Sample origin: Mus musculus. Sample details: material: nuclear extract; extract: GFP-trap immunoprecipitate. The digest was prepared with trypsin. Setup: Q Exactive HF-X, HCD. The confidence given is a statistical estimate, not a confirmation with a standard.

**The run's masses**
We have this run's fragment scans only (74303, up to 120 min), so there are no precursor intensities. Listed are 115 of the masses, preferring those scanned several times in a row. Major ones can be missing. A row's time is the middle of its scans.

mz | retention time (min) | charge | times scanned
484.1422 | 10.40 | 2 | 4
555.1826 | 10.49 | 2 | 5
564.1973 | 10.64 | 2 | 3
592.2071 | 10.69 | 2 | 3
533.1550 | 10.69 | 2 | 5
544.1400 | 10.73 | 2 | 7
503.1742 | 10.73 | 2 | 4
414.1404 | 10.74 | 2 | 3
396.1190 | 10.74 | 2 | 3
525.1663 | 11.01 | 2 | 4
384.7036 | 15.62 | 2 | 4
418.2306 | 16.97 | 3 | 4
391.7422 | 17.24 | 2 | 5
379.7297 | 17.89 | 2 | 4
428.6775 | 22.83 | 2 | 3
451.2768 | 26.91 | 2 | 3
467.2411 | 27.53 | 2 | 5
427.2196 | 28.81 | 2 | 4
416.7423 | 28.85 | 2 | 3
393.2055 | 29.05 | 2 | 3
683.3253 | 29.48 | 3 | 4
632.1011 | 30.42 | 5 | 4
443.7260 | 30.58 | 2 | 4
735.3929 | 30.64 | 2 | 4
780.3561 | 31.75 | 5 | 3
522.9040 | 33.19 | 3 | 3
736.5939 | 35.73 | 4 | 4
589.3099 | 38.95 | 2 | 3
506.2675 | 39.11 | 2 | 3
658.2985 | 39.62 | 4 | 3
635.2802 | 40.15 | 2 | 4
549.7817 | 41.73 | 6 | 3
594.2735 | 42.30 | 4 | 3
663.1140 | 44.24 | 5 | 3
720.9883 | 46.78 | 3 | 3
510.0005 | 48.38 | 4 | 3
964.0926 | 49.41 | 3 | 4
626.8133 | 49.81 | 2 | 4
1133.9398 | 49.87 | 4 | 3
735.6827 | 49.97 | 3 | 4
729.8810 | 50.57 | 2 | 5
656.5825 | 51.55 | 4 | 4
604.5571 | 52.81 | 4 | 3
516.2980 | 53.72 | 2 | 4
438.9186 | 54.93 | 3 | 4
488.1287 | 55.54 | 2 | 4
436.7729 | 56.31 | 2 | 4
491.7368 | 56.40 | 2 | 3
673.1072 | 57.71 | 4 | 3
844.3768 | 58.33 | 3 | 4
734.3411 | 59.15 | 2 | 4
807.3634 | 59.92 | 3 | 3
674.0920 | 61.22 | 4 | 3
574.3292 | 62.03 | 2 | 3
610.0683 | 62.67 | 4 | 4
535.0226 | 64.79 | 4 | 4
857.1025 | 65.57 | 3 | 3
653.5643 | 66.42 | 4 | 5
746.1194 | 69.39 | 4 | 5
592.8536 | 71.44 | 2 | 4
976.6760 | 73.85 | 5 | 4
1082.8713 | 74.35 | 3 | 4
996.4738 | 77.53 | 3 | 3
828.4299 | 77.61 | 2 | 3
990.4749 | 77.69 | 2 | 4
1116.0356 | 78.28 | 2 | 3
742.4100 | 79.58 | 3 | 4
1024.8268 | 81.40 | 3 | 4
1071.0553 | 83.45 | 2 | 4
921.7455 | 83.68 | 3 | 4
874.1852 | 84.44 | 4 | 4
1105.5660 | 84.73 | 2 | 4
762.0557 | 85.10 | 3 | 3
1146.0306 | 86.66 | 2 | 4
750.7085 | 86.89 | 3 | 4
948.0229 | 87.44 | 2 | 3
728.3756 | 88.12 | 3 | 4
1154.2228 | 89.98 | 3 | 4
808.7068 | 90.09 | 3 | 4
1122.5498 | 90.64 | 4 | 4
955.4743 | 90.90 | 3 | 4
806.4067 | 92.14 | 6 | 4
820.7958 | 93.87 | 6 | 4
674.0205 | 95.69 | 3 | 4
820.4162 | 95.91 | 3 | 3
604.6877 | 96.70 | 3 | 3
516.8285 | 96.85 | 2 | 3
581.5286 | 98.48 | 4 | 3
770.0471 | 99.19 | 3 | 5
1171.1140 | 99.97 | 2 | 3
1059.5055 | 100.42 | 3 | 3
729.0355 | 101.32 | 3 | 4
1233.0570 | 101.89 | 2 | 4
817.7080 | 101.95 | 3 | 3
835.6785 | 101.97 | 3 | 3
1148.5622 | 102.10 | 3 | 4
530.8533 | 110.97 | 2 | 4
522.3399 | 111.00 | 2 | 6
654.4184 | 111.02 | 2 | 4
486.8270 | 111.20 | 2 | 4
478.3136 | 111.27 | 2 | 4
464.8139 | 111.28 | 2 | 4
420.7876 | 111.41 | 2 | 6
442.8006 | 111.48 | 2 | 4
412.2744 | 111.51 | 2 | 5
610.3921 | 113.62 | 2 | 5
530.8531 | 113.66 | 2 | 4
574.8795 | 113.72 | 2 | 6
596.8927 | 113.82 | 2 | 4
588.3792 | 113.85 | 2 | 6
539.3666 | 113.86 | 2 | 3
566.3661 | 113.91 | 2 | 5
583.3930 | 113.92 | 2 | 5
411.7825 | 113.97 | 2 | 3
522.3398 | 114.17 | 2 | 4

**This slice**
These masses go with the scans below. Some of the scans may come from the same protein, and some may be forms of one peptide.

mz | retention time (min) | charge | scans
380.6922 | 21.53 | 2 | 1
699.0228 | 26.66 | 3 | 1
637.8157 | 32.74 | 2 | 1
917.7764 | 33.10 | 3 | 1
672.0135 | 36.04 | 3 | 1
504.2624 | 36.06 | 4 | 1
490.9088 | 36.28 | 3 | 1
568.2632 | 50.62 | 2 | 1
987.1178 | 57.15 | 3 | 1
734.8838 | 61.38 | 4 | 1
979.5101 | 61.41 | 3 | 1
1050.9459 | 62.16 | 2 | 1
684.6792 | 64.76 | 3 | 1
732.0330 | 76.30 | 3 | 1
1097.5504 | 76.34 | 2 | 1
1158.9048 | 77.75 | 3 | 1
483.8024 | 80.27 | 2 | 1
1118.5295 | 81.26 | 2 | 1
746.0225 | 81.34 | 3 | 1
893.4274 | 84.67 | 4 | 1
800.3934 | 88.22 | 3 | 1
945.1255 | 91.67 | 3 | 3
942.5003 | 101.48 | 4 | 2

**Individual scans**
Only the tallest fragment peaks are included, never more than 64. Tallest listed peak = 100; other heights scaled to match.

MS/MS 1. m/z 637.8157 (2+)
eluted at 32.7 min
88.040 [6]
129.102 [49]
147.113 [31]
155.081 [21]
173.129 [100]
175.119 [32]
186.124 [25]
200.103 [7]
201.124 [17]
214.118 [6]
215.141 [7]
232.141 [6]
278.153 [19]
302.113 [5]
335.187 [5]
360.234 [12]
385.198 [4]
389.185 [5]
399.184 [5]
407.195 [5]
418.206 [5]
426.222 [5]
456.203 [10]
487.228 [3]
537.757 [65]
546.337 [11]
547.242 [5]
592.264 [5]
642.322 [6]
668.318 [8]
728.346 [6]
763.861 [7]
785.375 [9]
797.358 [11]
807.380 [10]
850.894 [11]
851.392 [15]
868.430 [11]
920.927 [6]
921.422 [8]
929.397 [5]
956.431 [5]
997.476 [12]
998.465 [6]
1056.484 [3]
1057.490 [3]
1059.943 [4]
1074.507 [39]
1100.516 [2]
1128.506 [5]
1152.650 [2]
Match: SIPMRPADEMK
Confidence: strong, 90%
From: Bromodomain-containing protein 9 (Brd9, Q3UQU0)
Identified fragments: 173.129 a2; 537.757 y9^2; 129.102 y1-H2O; 1074.507 y9; 147.113 y1; 278.153 y2; 201.124 b2; 997.476 b9; 868.430 b8; 668.318 PMRPAD internal; 88.040 immonium D; 1128.506 b10; 389.185 y3-H2O; 407.195 y3; 1057.490 y9-NH3; 1100.516 a10

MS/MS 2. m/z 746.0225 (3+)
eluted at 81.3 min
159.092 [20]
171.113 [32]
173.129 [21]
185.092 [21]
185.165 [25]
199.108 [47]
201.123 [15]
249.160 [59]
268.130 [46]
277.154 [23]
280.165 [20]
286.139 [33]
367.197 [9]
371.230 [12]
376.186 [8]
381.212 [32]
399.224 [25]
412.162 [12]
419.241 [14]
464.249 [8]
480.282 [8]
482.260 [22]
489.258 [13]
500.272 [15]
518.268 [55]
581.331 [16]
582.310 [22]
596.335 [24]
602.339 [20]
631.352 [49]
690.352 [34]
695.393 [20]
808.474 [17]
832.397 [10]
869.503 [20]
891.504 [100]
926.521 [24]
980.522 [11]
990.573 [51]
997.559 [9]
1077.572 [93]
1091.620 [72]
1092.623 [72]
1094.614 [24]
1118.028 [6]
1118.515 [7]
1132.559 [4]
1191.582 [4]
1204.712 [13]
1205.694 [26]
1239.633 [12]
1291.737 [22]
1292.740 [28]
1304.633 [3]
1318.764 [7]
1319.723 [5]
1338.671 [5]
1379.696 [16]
Match: EGNGGNAWDSGPPAGPGILAWGR
Confidence: strong, 90%
From: Trinucleotide repeat-containing gene 6C protein (Tnrc6c, Q3UHC0)
Identified fragments: 926.521 y9; 1094.614 y11; 596.335 y12^2; 602.339 y5; 159.092 immonium W; 869.503 y8; 489.258 y4; 997.559 y10

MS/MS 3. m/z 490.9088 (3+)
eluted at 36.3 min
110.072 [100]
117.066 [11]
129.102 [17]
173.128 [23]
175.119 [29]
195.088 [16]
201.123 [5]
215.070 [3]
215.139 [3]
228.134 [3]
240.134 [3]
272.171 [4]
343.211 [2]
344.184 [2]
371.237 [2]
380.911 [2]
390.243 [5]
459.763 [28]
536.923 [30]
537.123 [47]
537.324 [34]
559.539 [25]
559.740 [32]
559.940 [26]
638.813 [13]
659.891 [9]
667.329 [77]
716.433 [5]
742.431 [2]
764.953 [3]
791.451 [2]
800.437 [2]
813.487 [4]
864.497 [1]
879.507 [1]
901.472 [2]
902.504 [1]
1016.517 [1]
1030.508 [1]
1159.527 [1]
Match: HGNEDTIREMLR
Confidence: moderate, 80%
From: Pre-mRNA-splicing factor SYF1 (Xab2, Q9DCD2), if the peptide is right
Identified fragments: 110.072 immonium H; 667.329 y11^2; 175.119 y1; 459.763 y7^2; 195.088 b2; 638.813 y10^2; 215.139 TI internal; 800.437 y6-NH3; 344.184 y5-NH3^2; 371.237 TIR internal; 1016.517 y8-NH3

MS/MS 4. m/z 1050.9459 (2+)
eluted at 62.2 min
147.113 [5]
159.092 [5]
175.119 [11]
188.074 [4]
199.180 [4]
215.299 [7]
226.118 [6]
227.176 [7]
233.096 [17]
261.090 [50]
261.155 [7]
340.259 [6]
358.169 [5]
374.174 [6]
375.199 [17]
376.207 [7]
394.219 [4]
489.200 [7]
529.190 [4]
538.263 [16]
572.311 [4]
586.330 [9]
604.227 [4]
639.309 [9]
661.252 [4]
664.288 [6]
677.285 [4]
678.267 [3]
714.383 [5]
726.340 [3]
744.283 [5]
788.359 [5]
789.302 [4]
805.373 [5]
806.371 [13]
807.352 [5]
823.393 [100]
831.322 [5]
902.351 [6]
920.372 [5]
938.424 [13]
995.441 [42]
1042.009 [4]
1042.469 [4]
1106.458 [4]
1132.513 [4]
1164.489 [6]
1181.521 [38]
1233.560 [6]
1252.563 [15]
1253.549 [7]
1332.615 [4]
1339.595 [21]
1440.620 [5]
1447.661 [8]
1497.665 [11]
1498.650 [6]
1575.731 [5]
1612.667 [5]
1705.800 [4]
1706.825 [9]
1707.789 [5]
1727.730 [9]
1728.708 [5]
Match: MEIDDGTSAWGDPSTYNNK
Confidence: very strong, 99%
From: Trinucleotide repeat-containing gene 6C protein (Tnrc6c, Q3UHC0)
Identified fragments: 823.393 y7; 261.090 b2; 995.441 y9; 1181.521 y10; 1339.595 y12; 375.199 y3; 233.096 a2; 538.263 y4; 1252.563 y11; 938.424 y8; 806.371 y7-NH3; 1497.665 y14; 1727.730 y16; 639.309 y5; 489.200 b4; 261.155 y2; 374.174 b3; 902.351 b9-H2O; 1164.489 y10-NH3; 805.373 y7-H2O; 159.092 immonium W; 1612.667 y15; 920.372 b9; 1440.620 y13; 147.113 y1; 358.169 y3-NH3; 744.283 b7-H2O; 831.322 b8-H2O; 604.227 b5; 1106.458 b10; 661.252 b6; 677.285 PSTYNN internal; 726.340 y6

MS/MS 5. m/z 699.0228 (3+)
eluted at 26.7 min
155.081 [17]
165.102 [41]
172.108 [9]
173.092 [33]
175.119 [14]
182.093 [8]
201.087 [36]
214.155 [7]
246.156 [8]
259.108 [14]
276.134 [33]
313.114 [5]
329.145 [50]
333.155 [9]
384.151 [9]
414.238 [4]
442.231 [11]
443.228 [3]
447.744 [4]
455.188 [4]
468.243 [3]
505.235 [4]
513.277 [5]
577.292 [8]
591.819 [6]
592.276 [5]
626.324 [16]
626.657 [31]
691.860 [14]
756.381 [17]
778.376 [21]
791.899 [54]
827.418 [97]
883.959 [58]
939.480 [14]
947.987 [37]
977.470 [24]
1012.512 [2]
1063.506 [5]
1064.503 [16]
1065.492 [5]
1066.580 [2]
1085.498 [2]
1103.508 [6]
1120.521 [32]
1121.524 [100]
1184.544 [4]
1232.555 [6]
Match: AEQLAAEAERDQPPRAQSK
Confidence: very strong, 99%
From: Pre-mRNA-splicing factor SYF1 (Xab2, Q9DCD2)
Identified fragments: 827.418 y15^2; 883.959 y16^2; 791.899 y14^2; 329.145 b3; 947.987 y17^2; 201.087 b2; 173.092 a2; 756.381 y13^2; 939.480 y17-NH3^2; 691.860 y12^2; 442.231 b4; 591.819 y10^2; 447.744 y8-NH3^2; 1184.544 b11; 1012.512 y18^2
Likely also present: FQGSGAAAETTEAR, charge 2, m/z 698.33; its peaks: 175.119 y1; 246.156 y2; 276.134 b2; 333.155 b3; 577.292 y5; 1063.506 y11; 1120.521 y12

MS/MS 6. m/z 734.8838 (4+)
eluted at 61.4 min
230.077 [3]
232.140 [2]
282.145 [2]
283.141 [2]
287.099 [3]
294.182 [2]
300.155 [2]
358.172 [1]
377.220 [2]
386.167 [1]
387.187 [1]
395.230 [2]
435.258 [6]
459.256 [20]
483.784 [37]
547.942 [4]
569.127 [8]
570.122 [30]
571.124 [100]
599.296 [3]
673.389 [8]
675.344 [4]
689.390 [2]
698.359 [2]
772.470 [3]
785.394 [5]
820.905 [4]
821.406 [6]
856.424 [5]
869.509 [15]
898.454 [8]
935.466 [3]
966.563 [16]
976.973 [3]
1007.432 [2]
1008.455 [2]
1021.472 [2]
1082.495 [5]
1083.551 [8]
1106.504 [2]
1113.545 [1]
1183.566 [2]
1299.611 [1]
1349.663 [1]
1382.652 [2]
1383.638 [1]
Match: SAPTTLYLVHTDHAYQATPPVTIPGSAK
Confidence: weak, 60%
From: Zinc finger protein 704 (Znf704, Q9ERQ3), if the peptide is right
Identified fragments: 483.784 y10^2; 459.256 y5; 966.563 y10; 869.509 y9; 673.389 y7; 435.258 y9^2; 935.466 b17^2; 976.973 b18-H2O^2; 395.230 TPPV internal; 282.145 PTT-H2O internal; 689.390 PTTLYL internal; 294.182 PPV internal; 300.155 PTT internal

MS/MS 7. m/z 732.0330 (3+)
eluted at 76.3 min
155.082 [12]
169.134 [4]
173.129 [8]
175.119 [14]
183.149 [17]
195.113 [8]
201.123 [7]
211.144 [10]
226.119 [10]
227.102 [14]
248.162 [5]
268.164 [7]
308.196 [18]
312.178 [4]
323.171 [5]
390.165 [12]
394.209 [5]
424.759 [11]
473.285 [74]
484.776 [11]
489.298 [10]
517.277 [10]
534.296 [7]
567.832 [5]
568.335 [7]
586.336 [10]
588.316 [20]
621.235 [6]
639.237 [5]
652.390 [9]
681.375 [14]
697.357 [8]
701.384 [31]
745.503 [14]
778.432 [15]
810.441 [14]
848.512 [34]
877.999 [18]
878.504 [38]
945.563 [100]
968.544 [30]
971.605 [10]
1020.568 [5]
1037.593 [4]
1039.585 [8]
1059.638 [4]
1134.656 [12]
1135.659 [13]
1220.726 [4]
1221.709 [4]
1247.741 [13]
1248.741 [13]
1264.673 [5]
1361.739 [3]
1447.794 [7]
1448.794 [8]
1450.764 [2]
Match: SGMESFPPPPQAPGLPDLQTK
Confidence: strong, 90%
From: Trinucleotide repeat-containing gene 6C protein (Tnrc6c, Q3UHC0)
Identified fragments: 701.384 y6; 968.544 y9; 778.432 y15^2; 681.375 y13^2; 484.776 y9^2; 489.298 y4; 1039.585 y10; 621.235 b6-H2O; 639.237 b6; 248.162 y2; 1264.673 y12; 1361.739 y13
Likely also present: KVPIPPIPEYLPPVNLIHR, charge 3, m/z 731.44; its peaks: 175.119 y1; 312.178 y2; 652.390 y5; 745.503 b7; 848.512 y7; 945.563 y8; 1134.656 b10; 1221.709 y10; 1247.741 b11

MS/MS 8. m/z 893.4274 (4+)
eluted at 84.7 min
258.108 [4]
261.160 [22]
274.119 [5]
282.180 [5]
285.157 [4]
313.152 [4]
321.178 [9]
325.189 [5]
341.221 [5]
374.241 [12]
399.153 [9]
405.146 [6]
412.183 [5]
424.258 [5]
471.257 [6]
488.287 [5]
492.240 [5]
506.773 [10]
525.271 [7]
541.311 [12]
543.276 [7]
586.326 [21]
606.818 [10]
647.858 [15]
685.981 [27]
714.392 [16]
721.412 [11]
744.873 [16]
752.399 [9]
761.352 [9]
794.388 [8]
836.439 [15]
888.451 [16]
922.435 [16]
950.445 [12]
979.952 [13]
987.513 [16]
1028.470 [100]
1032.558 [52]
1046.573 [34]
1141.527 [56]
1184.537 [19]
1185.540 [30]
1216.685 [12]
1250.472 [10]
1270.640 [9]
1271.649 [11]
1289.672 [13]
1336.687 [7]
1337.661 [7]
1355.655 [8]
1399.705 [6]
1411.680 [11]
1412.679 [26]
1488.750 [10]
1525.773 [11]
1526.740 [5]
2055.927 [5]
Match: LGDGSLLYSVVNAPEPDADEEETHPVDLSSLSSK
Confidence: strong, 90%
From: Bromodomain-containing protein 9 (Brd9, Q3UQU0)
Identified fragments: 1028.470 y19^2; 1141.527 y21^2; 1032.558 y10; 685.981 y19^3; 888.451 b9-H2O; 922.435 y17^2; 987.513 b10-H2O; 836.439 y8; 1289.672 b13; 979.952 y18^2; 721.412 y7; 1271.649 b13-H2O; 1270.640 y12; 321.178 y3; 761.352 y21^3; 399.153 PDAD internal; 525.271 b6-H2O; 543.276 b6; 1399.705 y13; 2055.927 y19; 412.183 b5-H2O; 285.157 VNA internal
Likely also present: LFIGGLSFETTDESLR, charge 2, m/z 892.96; its peaks: 261.160 b2; 488.287 b5; 950.445 y8; 1184.537 y10; 1411.680 y13

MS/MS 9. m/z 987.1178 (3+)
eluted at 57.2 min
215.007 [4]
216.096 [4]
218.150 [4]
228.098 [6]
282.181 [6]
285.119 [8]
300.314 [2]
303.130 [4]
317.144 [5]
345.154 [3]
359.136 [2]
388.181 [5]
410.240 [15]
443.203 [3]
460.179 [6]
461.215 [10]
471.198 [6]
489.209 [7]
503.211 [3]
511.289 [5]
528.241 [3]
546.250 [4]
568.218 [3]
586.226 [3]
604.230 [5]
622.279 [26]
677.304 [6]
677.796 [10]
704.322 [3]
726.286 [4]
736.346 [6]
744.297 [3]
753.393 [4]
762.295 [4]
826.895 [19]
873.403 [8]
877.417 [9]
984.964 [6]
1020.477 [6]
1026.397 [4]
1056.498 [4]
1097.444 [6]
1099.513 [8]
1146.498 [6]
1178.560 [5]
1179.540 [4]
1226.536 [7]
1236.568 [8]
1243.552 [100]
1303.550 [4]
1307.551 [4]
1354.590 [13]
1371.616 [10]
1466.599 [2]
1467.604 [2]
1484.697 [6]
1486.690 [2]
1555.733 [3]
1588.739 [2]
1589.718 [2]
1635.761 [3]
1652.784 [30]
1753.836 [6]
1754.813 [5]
Match: GSTGWDSASAASQTPALQPGSEHMNSWAK
Confidence: very strong, 99%
From: Trinucleotide repeat-containing gene 6C protein (Tnrc6c, Q3UHC0)
Identified fragments: 1243.552 y11; 1652.784 y15; 622.279 y11^2; 826.895 y15^2; 410.240 PALQ internal; 1354.590 y12-NH3; 461.215 a5; 1371.616 y12; 677.796 y12-NH3^2; 877.417 y16^2; 1099.513 y21^2; 873.403 y7; 285.119 b4-H2O; 1226.536 y11-NH3; 489.209 b5; 1146.498 y10; 460.179 TGWD internal; 228.098 b3-H2O; 1020.477 y19^2; 282.181 PAL internal; 984.964 y18^2; 677.304 y12-H2O^2; 1753.836 y16; 1484.697 y13; 736.346 y6; 471.198 b5-H2O; 604.230 b6; 317.144 SQT internal; 1178.560 y23^2; 388.181 ASQT internal; 216.096 SQ internal; 1307.551 b14; 218.150 y2; 303.130 b4; 586.226 b6-H2O; 744.297 b8-H2O; 1635.761 y15-NH3; 345.154 TGW internal; 1555.733 y14; 359.136 GWD internal

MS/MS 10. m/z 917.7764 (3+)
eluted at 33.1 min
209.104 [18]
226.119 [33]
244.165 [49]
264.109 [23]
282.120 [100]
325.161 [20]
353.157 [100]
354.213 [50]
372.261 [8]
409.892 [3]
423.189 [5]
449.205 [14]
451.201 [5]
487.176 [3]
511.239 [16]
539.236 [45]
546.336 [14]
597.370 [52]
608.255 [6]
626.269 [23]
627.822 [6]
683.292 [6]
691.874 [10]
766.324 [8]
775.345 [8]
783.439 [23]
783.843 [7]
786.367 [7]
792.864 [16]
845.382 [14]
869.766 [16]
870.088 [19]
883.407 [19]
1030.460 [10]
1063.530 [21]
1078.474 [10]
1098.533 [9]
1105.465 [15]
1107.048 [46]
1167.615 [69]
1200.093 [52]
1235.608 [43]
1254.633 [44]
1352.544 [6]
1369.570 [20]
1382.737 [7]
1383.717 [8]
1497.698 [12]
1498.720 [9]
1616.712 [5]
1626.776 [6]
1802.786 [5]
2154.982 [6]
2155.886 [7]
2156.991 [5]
Match: SGHAWSGTVNQEDKSPTWGEPQKPK
Confidence: very strong, 99%
From: Trinucleotide repeat-containing gene 6C protein (Tnrc6c, Q3UHC0)
Identified fragments: 282.120 b3; 353.157 b4; 1167.615 y10; 597.370 y5; 1200.093 y21^2; 354.213 PQK internal; 244.165 y2; 1107.048 y20^2; 539.236 b5; 1254.633 y11; 1235.608 y22^2; 226.119 PQ internal; 626.269 b6; 783.439 y7; 264.109 b3-H2O; 1063.530 y19^2; 325.161 a4; 1369.570 b13; 883.407 b9; 209.104 HA internal; 792.864 b15^2; 511.239 a5; 1497.698 b14; 691.874 y12^2; 1098.533 y20-NH3^2; 766.324 b8-H2O; 372.261 y3; 1382.737 y12; 783.843 b15-H2O^2; 608.255 b6-H2O; 2154.982 b20; 683.292 b7; 627.822 y11^2; 1352.544 b13-NH3; 487.176 NQED internal

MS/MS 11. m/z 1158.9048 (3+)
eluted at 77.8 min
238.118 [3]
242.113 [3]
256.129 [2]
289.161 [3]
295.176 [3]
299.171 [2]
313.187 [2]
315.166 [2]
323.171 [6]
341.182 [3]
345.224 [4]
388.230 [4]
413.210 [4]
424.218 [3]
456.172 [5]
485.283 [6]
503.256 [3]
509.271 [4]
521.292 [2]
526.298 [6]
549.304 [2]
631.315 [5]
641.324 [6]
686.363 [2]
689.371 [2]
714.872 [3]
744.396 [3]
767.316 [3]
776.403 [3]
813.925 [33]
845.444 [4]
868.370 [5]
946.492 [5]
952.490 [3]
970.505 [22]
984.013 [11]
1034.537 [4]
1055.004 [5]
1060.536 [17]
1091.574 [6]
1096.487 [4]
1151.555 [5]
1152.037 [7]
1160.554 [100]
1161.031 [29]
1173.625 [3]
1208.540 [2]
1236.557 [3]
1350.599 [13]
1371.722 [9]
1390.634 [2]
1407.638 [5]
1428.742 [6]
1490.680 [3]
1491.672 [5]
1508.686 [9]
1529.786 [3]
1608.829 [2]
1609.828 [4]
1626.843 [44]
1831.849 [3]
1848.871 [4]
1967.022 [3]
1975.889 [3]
Match: GLQNIDPENDPDVTPGSVPTGPTINTTIQDVNR
Confidence: very strong, 99%
From: Trinucleotide repeat-containing gene 6C protein (Tnrc6c, Q3UHC0)
Identified fragments: 1626.843 y15; 813.925 y15^2; 1060.536 y9; 984.013 y19^2; 1371.722 y12; 1508.686 b14; 526.298 b5; 641.324 b6; 1428.742 y13; 631.315 y5; 1407.638 b13; 1491.672 b14-H2O+i; 946.492 y8; 456.172 DPEN internal; 1096.487 b10; 845.444 y7; 1034.537 y20^2; 388.230 y3; 509.271 b5-NH3; 1848.871 b18; 1609.828 y15-NH3; 413.210 b4; 289.161 y2; 503.256 y4; 744.396 y6; 1173.625 y10; 1967.022 y19; 242.113 PGS internal; 714.872 y13^2; 1490.680 b14-H2O; 1529.786 y14; 341.182 PGSV internal; 238.118 TPG-H2O internal; 1608.829 y15-H2O; 256.129 TPG internal; 686.363 y12^2; 299.171 b3

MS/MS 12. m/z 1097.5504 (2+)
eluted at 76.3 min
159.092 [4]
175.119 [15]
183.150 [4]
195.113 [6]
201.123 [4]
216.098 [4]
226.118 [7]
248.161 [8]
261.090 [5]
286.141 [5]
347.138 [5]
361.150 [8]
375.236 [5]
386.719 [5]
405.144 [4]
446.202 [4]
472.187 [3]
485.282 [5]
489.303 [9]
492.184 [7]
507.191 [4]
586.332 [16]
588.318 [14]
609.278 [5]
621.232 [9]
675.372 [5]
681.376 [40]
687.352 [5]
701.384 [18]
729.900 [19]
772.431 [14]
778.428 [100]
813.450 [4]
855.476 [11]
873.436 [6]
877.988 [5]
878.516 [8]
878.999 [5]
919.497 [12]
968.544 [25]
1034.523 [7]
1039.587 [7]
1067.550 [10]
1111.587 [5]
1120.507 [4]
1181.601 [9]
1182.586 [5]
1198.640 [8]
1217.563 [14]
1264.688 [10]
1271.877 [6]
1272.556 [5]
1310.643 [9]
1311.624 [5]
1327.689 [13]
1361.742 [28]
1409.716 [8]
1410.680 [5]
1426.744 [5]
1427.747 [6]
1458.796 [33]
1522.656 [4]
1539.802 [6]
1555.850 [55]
The same neutral mass as scan 7, in a different charge state and at about the same time. Recurring here: that scan's y4, y6, y9, y10, y12, y13, y13^2 and y15^2.
Match: SGMESFPPPPQAPGLPDLQTK
Confidence: very strong, 99%
From: Trinucleotide repeat-containing gene 6C protein (Tnrc6c, Q3UHC0)
Identified fragments: 778.428 y15^2; 1555.850 y15; 681.376 y13^2; 1458.796 y14; 1361.742 y13; 968.544 y9; 729.900 y14^2; 701.384 y6; 588.318 PPPPQA internal; 1264.688 y12; 489.303 y4; 621.232 b6-H2O; 248.161 y2; 226.118 PQ internal; 1039.587 y10; 195.113 PP internal; 261.090 ME internal; 405.144 b4

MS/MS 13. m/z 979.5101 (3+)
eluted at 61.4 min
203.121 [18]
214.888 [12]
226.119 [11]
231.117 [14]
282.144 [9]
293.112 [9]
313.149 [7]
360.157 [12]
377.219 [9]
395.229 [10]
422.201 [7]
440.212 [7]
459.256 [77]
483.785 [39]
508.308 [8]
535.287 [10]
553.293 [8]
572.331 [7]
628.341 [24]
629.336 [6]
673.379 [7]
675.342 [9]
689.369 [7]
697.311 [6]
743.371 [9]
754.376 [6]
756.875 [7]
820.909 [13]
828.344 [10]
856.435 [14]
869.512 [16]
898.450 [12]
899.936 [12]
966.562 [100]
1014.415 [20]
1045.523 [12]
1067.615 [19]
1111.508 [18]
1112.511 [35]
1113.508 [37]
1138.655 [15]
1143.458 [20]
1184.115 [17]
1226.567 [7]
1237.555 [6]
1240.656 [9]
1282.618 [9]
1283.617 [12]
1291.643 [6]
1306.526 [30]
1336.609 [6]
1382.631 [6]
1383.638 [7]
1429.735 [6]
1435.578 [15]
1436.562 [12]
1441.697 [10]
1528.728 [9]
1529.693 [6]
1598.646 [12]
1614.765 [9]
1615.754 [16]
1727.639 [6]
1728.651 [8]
Match: SAPTTLYLVHTDHAYQATPPVTIPGSAK
Confidence: strong, 90%
From: Zinc finger protein 704 (Znf704, Q9ERQ3)
Identified fragments: 966.562 y10; 459.256 y5; 483.785 y10^2; 1067.615 y11; 869.512 y9; 1138.655 y12; 1045.523 y20^2; 899.936 b16^2; 395.229 TPPV internal; 553.293 b6-H2O; 572.331 y6; 313.149 PGSA internal; 673.379 y7; 440.212 b5-H2O; 754.376 b14^2

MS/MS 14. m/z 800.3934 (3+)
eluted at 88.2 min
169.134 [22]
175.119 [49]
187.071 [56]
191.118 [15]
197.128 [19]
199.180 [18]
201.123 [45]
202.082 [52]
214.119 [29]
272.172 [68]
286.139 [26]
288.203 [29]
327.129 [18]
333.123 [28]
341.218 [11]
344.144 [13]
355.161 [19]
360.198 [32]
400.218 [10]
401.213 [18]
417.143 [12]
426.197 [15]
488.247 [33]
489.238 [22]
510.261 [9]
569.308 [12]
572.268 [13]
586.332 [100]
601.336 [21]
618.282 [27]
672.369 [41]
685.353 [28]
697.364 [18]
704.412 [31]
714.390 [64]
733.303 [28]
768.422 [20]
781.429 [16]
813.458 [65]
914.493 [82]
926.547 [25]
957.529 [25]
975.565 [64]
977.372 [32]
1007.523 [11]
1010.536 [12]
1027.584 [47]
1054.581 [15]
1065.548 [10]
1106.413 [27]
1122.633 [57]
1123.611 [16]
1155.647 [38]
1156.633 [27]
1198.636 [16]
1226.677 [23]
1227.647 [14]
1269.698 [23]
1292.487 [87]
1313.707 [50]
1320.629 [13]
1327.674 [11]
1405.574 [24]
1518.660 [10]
Match: AAAASSPVLLLLGEEDEDEEGAGR
Confidence: very strong, 99%
From: Zinc finger protein 704 (Znf704, Q9ERQ3)
Identified fragments: 1292.487 y12; 175.119 y1; 977.372 y9; 360.198 y4; 214.119 b3; 733.303 y7; 618.282 y6; 1106.413 y10; 1405.574 y13; 489.238 y5; 768.422 b9; 1518.660 y14
Likely also present: DAVSAQLLEALSEPR, charge 2, m/z 799.92; its peaks: 187.071 b2; 272.172 y2; 286.139 b3; 401.213 y3; 488.247 y4; 572.268 b6; 672.369 y6; 685.353 b7; 914.493 y8; 1198.636 b12; 1226.677 y11; 1313.707 y12; 1327.674 b13

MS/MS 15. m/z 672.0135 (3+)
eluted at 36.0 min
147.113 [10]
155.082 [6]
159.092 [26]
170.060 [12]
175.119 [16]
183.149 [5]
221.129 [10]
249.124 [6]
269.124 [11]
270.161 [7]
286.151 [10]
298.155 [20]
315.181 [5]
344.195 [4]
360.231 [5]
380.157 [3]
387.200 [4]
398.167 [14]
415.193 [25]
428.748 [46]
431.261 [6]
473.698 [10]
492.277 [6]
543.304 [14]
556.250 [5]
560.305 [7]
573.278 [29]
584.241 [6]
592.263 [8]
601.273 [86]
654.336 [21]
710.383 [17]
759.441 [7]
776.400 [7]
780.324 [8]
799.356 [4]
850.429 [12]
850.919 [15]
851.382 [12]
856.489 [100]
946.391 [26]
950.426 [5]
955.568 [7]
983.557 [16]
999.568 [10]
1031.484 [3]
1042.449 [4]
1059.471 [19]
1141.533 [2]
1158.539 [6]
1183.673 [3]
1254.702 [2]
Match: WKNSDEADLVPAKEANVK
Confidence: very strong, 99%
From: Chromobox protein homolog 1 (Cbx1, P83917)
Identified fragments: 856.489 y8; 428.748 y8^2; 946.391 b8; 159.092 immonium W; 298.155 b2-NH3; 1059.471 b9; 850.429 y16^2; 147.113 y1; 473.698 b8^2; 955.568 y9; 759.441 y7; 560.305 y5; 431.261 y4; 1158.539 b10; 315.181 b2; 360.231 y3; 1042.449 b9-NH3; 1183.673 y11; 1031.484 a9; 1254.702 y12; 1141.533 b10-NH3

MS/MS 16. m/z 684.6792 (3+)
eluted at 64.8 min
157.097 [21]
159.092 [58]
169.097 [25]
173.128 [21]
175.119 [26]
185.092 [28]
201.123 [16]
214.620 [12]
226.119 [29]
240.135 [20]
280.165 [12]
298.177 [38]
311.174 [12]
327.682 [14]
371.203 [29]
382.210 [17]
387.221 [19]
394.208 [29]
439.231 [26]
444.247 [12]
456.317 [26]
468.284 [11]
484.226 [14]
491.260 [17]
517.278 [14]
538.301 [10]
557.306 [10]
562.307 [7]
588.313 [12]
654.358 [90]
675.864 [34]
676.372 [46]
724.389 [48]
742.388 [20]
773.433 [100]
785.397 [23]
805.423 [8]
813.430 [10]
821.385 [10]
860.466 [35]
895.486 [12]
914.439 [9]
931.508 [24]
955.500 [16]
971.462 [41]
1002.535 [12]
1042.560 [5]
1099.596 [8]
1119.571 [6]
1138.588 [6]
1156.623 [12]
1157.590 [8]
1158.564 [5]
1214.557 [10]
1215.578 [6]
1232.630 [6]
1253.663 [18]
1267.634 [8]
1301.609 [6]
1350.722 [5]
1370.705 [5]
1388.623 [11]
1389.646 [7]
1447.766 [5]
Match: SPLLGPVSSGWGEMPSVHSK
Confidence: very strong, 99%
From: Trinucleotide repeat-containing gene 6C protein (Tnrc6c, Q3UHC0)
Identified fragments: 654.358 y6; 159.092 immonium W; 971.462 y9; 298.177 b3; 371.203 y3; 185.092 b2; 785.397 y7; 157.097 a2; 327.682 y6^2; 895.486 b10; 280.165 b3-H2O; 468.284 b5; 1388.623 y13; 1214.557 y11; 821.385 y16^2; 557.306 y5; 914.439 y8; 1267.634 b13; 1138.588 b12; 1301.609 y12
Likely also present: AAAPAPQPPPGPAASPGSLLMR, charge 3, m/z 685.37; its peaks: 175.119 y1; 311.174 b4; 382.210 b5; 773.433 y7; 860.466 y8; 931.508 y9; 955.500 b11; 1002.535 y10; 1099.596 y11; 1253.663 y13; 1350.722 y14; 1447.766 y15

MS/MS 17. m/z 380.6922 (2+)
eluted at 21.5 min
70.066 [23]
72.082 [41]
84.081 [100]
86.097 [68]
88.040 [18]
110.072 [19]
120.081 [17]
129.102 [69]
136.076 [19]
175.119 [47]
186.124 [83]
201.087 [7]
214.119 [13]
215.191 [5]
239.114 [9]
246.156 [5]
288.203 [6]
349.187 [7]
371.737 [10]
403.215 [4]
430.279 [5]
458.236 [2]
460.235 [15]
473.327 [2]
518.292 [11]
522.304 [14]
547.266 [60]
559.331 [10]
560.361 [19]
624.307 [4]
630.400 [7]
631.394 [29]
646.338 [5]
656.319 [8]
Match: NVSGPMR
Confidence: very strong, 99%
From: Trinucleotide repeat-containing gene 6C protein (Tnrc6c, Q3UHC0)
Identified fragments: 186.124 a2; 547.266 y5; 175.119 y1; 72.082 immonium V; 70.066 immonium P; 460.235 y4; 214.119 b2; 646.338 y6; 403.215 y3

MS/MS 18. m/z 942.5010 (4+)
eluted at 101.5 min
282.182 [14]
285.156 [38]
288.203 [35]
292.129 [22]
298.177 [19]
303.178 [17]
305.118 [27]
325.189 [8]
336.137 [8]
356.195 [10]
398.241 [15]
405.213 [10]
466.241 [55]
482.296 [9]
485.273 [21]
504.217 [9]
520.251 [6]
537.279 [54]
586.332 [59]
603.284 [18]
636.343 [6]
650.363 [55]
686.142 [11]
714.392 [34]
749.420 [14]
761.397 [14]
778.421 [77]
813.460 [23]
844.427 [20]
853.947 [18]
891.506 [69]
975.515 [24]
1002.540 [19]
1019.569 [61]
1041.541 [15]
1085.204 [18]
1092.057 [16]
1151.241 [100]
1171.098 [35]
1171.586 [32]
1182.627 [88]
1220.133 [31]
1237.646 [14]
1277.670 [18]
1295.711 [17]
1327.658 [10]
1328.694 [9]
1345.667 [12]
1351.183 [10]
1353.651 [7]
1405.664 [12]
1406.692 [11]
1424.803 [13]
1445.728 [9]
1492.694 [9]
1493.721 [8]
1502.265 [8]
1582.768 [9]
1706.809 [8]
Match: NIGLSPALLTSPINPQHMTMLNQLYQLQLAYQR
Confidence: strong, 90%
From: Trinucleotide repeat-containing gene 6C protein (Tnrc6c, Q3UHC0)
Identified fragments: 1182.627 y9; 778.421 y6; 891.506 y7; 1019.569 y8; 650.363 y5; 466.241 y3; 537.279 y4; 285.156 b3; 292.129 YQ internal; 485.273 b5; 298.177 LSP internal; 1002.540 y8-NH3; 1295.711 y10; 303.178 y2; 398.241 b4; 749.420 b8-NH3; 282.182 PAL internal; 761.397 y6-NH3; 356.195 LNQ internal; 405.213 QLY internal; 325.189 PIN internal; 520.251 y4-NH3

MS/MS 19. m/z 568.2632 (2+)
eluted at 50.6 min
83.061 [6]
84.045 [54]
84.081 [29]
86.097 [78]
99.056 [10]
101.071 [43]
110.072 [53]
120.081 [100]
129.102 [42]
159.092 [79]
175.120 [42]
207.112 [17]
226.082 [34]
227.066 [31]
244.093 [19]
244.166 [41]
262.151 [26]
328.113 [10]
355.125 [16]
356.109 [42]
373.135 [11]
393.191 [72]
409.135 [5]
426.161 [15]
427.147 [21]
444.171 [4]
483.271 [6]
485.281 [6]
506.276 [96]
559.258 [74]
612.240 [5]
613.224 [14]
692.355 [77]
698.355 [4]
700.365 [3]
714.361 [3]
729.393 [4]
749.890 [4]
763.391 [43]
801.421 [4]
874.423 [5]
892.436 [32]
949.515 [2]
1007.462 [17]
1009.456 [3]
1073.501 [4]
Match: QDEAWIMSR
Confidence: very strong, 99%
From: Trinucleotide repeat-containing gene 6C protein (Tnrc6c, Q3UHC0)
Identified fragments: 506.276 y4; 159.092 immonium W; 86.097 immonium L/I; 692.355 y5; 559.258 p-H2O^2; 393.191 y3; 84.045 immonium E-H2O; 101.071 a1; 763.391 y6; 175.120 y1; 356.109 b3-NH3; 226.082 b2-H2O; 892.436 y7; 227.066 b2-NH3; 262.151 y2; 427.147 b4-NH3; 244.093 b2; 1007.462 y8; 355.125 b3-H2O; 426.161 b4-H2O; 613.224 b5-NH3; 373.135 b3; 874.423 y7-H2O; 612.240 b5-H2O; 444.171 b4

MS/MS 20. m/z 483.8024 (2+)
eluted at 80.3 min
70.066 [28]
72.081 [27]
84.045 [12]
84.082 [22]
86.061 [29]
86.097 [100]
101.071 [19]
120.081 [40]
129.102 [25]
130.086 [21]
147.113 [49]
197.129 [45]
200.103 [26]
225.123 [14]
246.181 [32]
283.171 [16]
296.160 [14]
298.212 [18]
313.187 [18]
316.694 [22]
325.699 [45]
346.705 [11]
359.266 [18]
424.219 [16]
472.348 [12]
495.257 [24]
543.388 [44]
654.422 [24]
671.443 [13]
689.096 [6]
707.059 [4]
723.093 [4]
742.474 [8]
Match: (-17.03)-QLAQALLVK
Confidence: very strong, 99%
From: Trinucleotide repeat-containing gene 6C protein (Tnrc6c, Q3UHC0)
Identified fragments: 86.097 immonium L/I; 147.113 y1; 197.129 a2; 543.388 y5; 246.181 y2; 72.081 immonium V; 200.103 AQ internal; 129.102 y1-H2O; 495.257 b5; 654.422 y6-NH3; 84.082 immonium K-NH3; 130.086 y1-NH3; 101.071 immonium Q; 359.266 y3; 298.212 ALL internal; 313.187 LAQ internal; 424.219 b4; 296.160 b3; 225.123 b2; 671.443 y6; 472.348 y4; 84.045 a1; 742.474 y7

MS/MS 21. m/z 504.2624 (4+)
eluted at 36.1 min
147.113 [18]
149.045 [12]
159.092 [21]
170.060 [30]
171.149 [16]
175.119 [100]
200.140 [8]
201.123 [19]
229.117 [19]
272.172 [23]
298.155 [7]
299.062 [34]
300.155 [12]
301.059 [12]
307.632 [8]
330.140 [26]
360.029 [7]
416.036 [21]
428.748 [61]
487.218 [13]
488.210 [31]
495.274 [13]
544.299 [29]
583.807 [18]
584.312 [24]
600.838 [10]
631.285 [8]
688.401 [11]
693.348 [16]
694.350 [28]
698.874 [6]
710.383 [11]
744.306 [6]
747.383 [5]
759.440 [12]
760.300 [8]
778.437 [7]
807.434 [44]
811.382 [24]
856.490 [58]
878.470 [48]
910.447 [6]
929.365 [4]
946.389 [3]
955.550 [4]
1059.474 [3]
The same neutral mass as scan 15, in a different charge state and at about the same time. Shared peaks include that scan's b8, b9, y1, y7, y8, y8^2 and y9.
Match: WKNSDEADLVPAKEANVK
Confidence: strong, 90%
From: Chromobox protein homolog 1 (Cbx1, P83917)
Identified fragments: 428.748 y8^2; 856.490 y8; 159.092 immonium W; 147.113 y1; 300.155 ADL internal; 759.440 y7; 688.401 y6; 307.632 b5-NH3^2; 631.285 b5; 298.155 b2-NH3; 955.550 y9; 929.365 b8-NH3; 946.389 b8; 1059.474 b9

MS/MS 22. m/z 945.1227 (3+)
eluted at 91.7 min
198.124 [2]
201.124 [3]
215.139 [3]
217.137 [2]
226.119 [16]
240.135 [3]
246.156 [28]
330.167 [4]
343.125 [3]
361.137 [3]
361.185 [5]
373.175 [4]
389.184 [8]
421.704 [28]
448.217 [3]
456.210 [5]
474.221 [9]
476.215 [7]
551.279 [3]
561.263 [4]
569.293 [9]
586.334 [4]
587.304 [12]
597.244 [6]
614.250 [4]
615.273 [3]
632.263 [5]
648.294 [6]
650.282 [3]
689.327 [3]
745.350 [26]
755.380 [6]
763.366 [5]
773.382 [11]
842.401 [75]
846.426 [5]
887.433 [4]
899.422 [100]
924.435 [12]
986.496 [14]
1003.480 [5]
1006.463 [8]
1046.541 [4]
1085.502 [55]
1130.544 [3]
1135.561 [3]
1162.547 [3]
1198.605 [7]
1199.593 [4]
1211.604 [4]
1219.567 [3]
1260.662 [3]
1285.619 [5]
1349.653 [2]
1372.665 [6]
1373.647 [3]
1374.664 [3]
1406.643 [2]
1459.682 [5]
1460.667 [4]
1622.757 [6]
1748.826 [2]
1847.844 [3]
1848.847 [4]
Match: GSSELLWGGVPQYSSSLWGPPSAEDAR
Confidence: very strong, 99%
From: Trinucleotide repeat-containing gene 6C protein (Tnrc6c, Q3UHC0)
Identified fragments: 899.422 y9; 842.401 y8; 1085.502 y10; 246.156 y2; 421.704 y8^2; 745.350 y7; 226.119 PQ internal; 986.496 b10; 924.435 y17^2; 587.304 b6; 773.382 b7; 569.293 b6-H2O; 474.221 b5; 389.184 PQY internal; 476.215 PQYS internal; 648.294 y6; 1372.665 y13; 1622.757 y15; 755.380 b7-H2O; 1285.619 y12; 361.185 y3; 1459.682 y14; 456.210 b5-H2O; 373.175 y7^2; 887.433 b9; 330.167 SEL internal; 561.263 y5; 1211.604 b12; 1848.847 y17+i; 361.137 b4; 201.124 SL internal; 650.282 PQYSSS internal; 343.125 b4-H2O; 1847.844 y17; 1374.664 b13; 1748.826 b17; 198.124 PQ-CO internal

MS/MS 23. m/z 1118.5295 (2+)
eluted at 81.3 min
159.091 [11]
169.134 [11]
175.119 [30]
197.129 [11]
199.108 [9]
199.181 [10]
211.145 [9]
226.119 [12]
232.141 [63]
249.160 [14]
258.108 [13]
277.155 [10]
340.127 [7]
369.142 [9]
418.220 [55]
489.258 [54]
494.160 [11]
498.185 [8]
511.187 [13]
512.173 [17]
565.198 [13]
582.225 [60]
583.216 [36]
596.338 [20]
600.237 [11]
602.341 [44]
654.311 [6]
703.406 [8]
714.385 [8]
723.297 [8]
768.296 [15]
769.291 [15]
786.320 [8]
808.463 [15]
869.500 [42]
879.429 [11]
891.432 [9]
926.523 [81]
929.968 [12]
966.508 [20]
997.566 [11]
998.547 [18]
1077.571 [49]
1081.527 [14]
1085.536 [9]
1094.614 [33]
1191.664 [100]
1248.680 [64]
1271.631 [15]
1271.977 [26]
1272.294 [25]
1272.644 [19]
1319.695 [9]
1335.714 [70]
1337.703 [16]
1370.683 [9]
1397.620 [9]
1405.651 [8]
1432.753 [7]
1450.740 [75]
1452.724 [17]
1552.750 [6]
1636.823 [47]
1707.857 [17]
The same neutral mass as scan 2, at another charge and at about the same time. The peaks in common include that scan's y4, y5, y8, y9, y10, y11 and y12^2.
Match: EGNGGNAWDSGPPAGPGILAWGR
Confidence: very strong, 99%
From: Trinucleotide repeat-containing gene 6C protein (Tnrc6c, Q3UHC0)
Identified fragments: 1191.664 y12; 926.523 y9; 1450.740 y15; 1335.714 y14; 1248.680 y13; 232.141 y2; 582.225 b7-H2O; 418.220 y3; 489.258 y4; 1636.823 y16; 602.341 y5; 869.500 y8; 583.216 b7-NH3; 1094.614 y11; 175.119 y1; 596.338 y12^2; 512.173 b6-NH3; 1707.857 y17; 769.291 b8-NH3; 511.187 b6-H2O; 226.119 PAG internal; 997.566 y10; 159.091 immonium W; 600.237 b7; 786.320 b8; 340.127 b4-H2O

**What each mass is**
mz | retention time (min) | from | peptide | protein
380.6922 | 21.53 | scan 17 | NVSGPMR | Tnrc6c
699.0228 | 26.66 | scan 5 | AEQLAAEAERDQPPRAQSK | Xab2
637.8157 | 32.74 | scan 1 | SIPMRPADEMK | Brd9
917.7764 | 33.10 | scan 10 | SGHAWSGTVNQEDKSPTWGEPQKPK | Tnrc6c
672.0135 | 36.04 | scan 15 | WKNSDEADLVPAKEANVK | Cbx1
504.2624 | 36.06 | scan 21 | WKNSDEADLVPAKEANVK | Cbx1
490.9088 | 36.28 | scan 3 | HGNEDTIREMLR (uncertain) | Xab2, if the peptide is right
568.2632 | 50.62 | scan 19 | QDEAWIMSR | Tnrc6c
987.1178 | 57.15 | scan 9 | GSTGWDSASAASQTPALQPGSEHMNSWAK | Tnrc6c
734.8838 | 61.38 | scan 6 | SAPTTLYLVHTDHAYQATPPVTIPGSAK (uncertain) | Znf704, if the peptide is right
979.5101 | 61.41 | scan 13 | SAPTTLYLVHTDHAYQATPPVTIPGSAK | Znf704
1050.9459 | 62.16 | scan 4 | MEIDDGTSAWGDPSTYNNK | Tnrc6c
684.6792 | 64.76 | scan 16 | SPLLGPVSSGWGEMPSVHSK | Tnrc6c
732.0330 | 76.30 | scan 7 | SGMESFPPPPQAPGLPDLQTK | Tnrc6c
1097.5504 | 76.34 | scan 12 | SGMESFPPPPQAPGLPDLQTK | Tnrc6c
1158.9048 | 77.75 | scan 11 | GLQNIDPENDPDVTPGSVPTGPTINTTIQDVNR | Tnrc6c
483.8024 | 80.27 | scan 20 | (-17.03)-QLAQALLVK | Tnrc6c
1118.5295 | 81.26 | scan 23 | EGNGGNAWDSGPPAGPGILAWGR | Tnrc6c
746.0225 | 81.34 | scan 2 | EGNGGNAWDSGPPAGPGILAWGR | Tnrc6c
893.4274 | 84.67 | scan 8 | LGDGSLLYSVVNAPEPDADEEETHPVDLSSLSSK | Brd9
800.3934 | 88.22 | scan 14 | AAAASSPVLLLLGEEDEDEEGAGR | Znf704
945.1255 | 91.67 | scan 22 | GSSELLWGGVPQYSSSLWGPPSAEDAR | Tnrc6c
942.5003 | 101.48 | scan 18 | NIGLSPALLTSPINPQHMTMLNQLYQLQLAYQR | Tnrc6c

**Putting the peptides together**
- Scans 1 and 8: 2 peptides of Bromodomain-containing protein 9 (Brd9, Q3UQU0). These scans cover residues 328-361 and 463-473 of its 596 residues.
- Scans 2, 4, 7, 9, 10, 11, 12, 16, 17, 18, 19, 20, 22 and 23: 12 peptides of Trinucleotide repeat-containing gene 6C protein (Tnrc6c, Q3UHC0). These scans cover residues 291-313, 359-387, 554-578, 722-740, 789-808, 929-937, 1131-1163, 1176-1182, 1205-1213, 1233-1253, 1397-1429 and 1642-1668 of its 1690 residues.
- Scans 13 and 14: 2 peptides of Zinc finger protein 704 (Znf704, Q9ERQ3). These scans cover residues 61-84 and 447-474 of its 566 residues. Scan 6 may belong here too.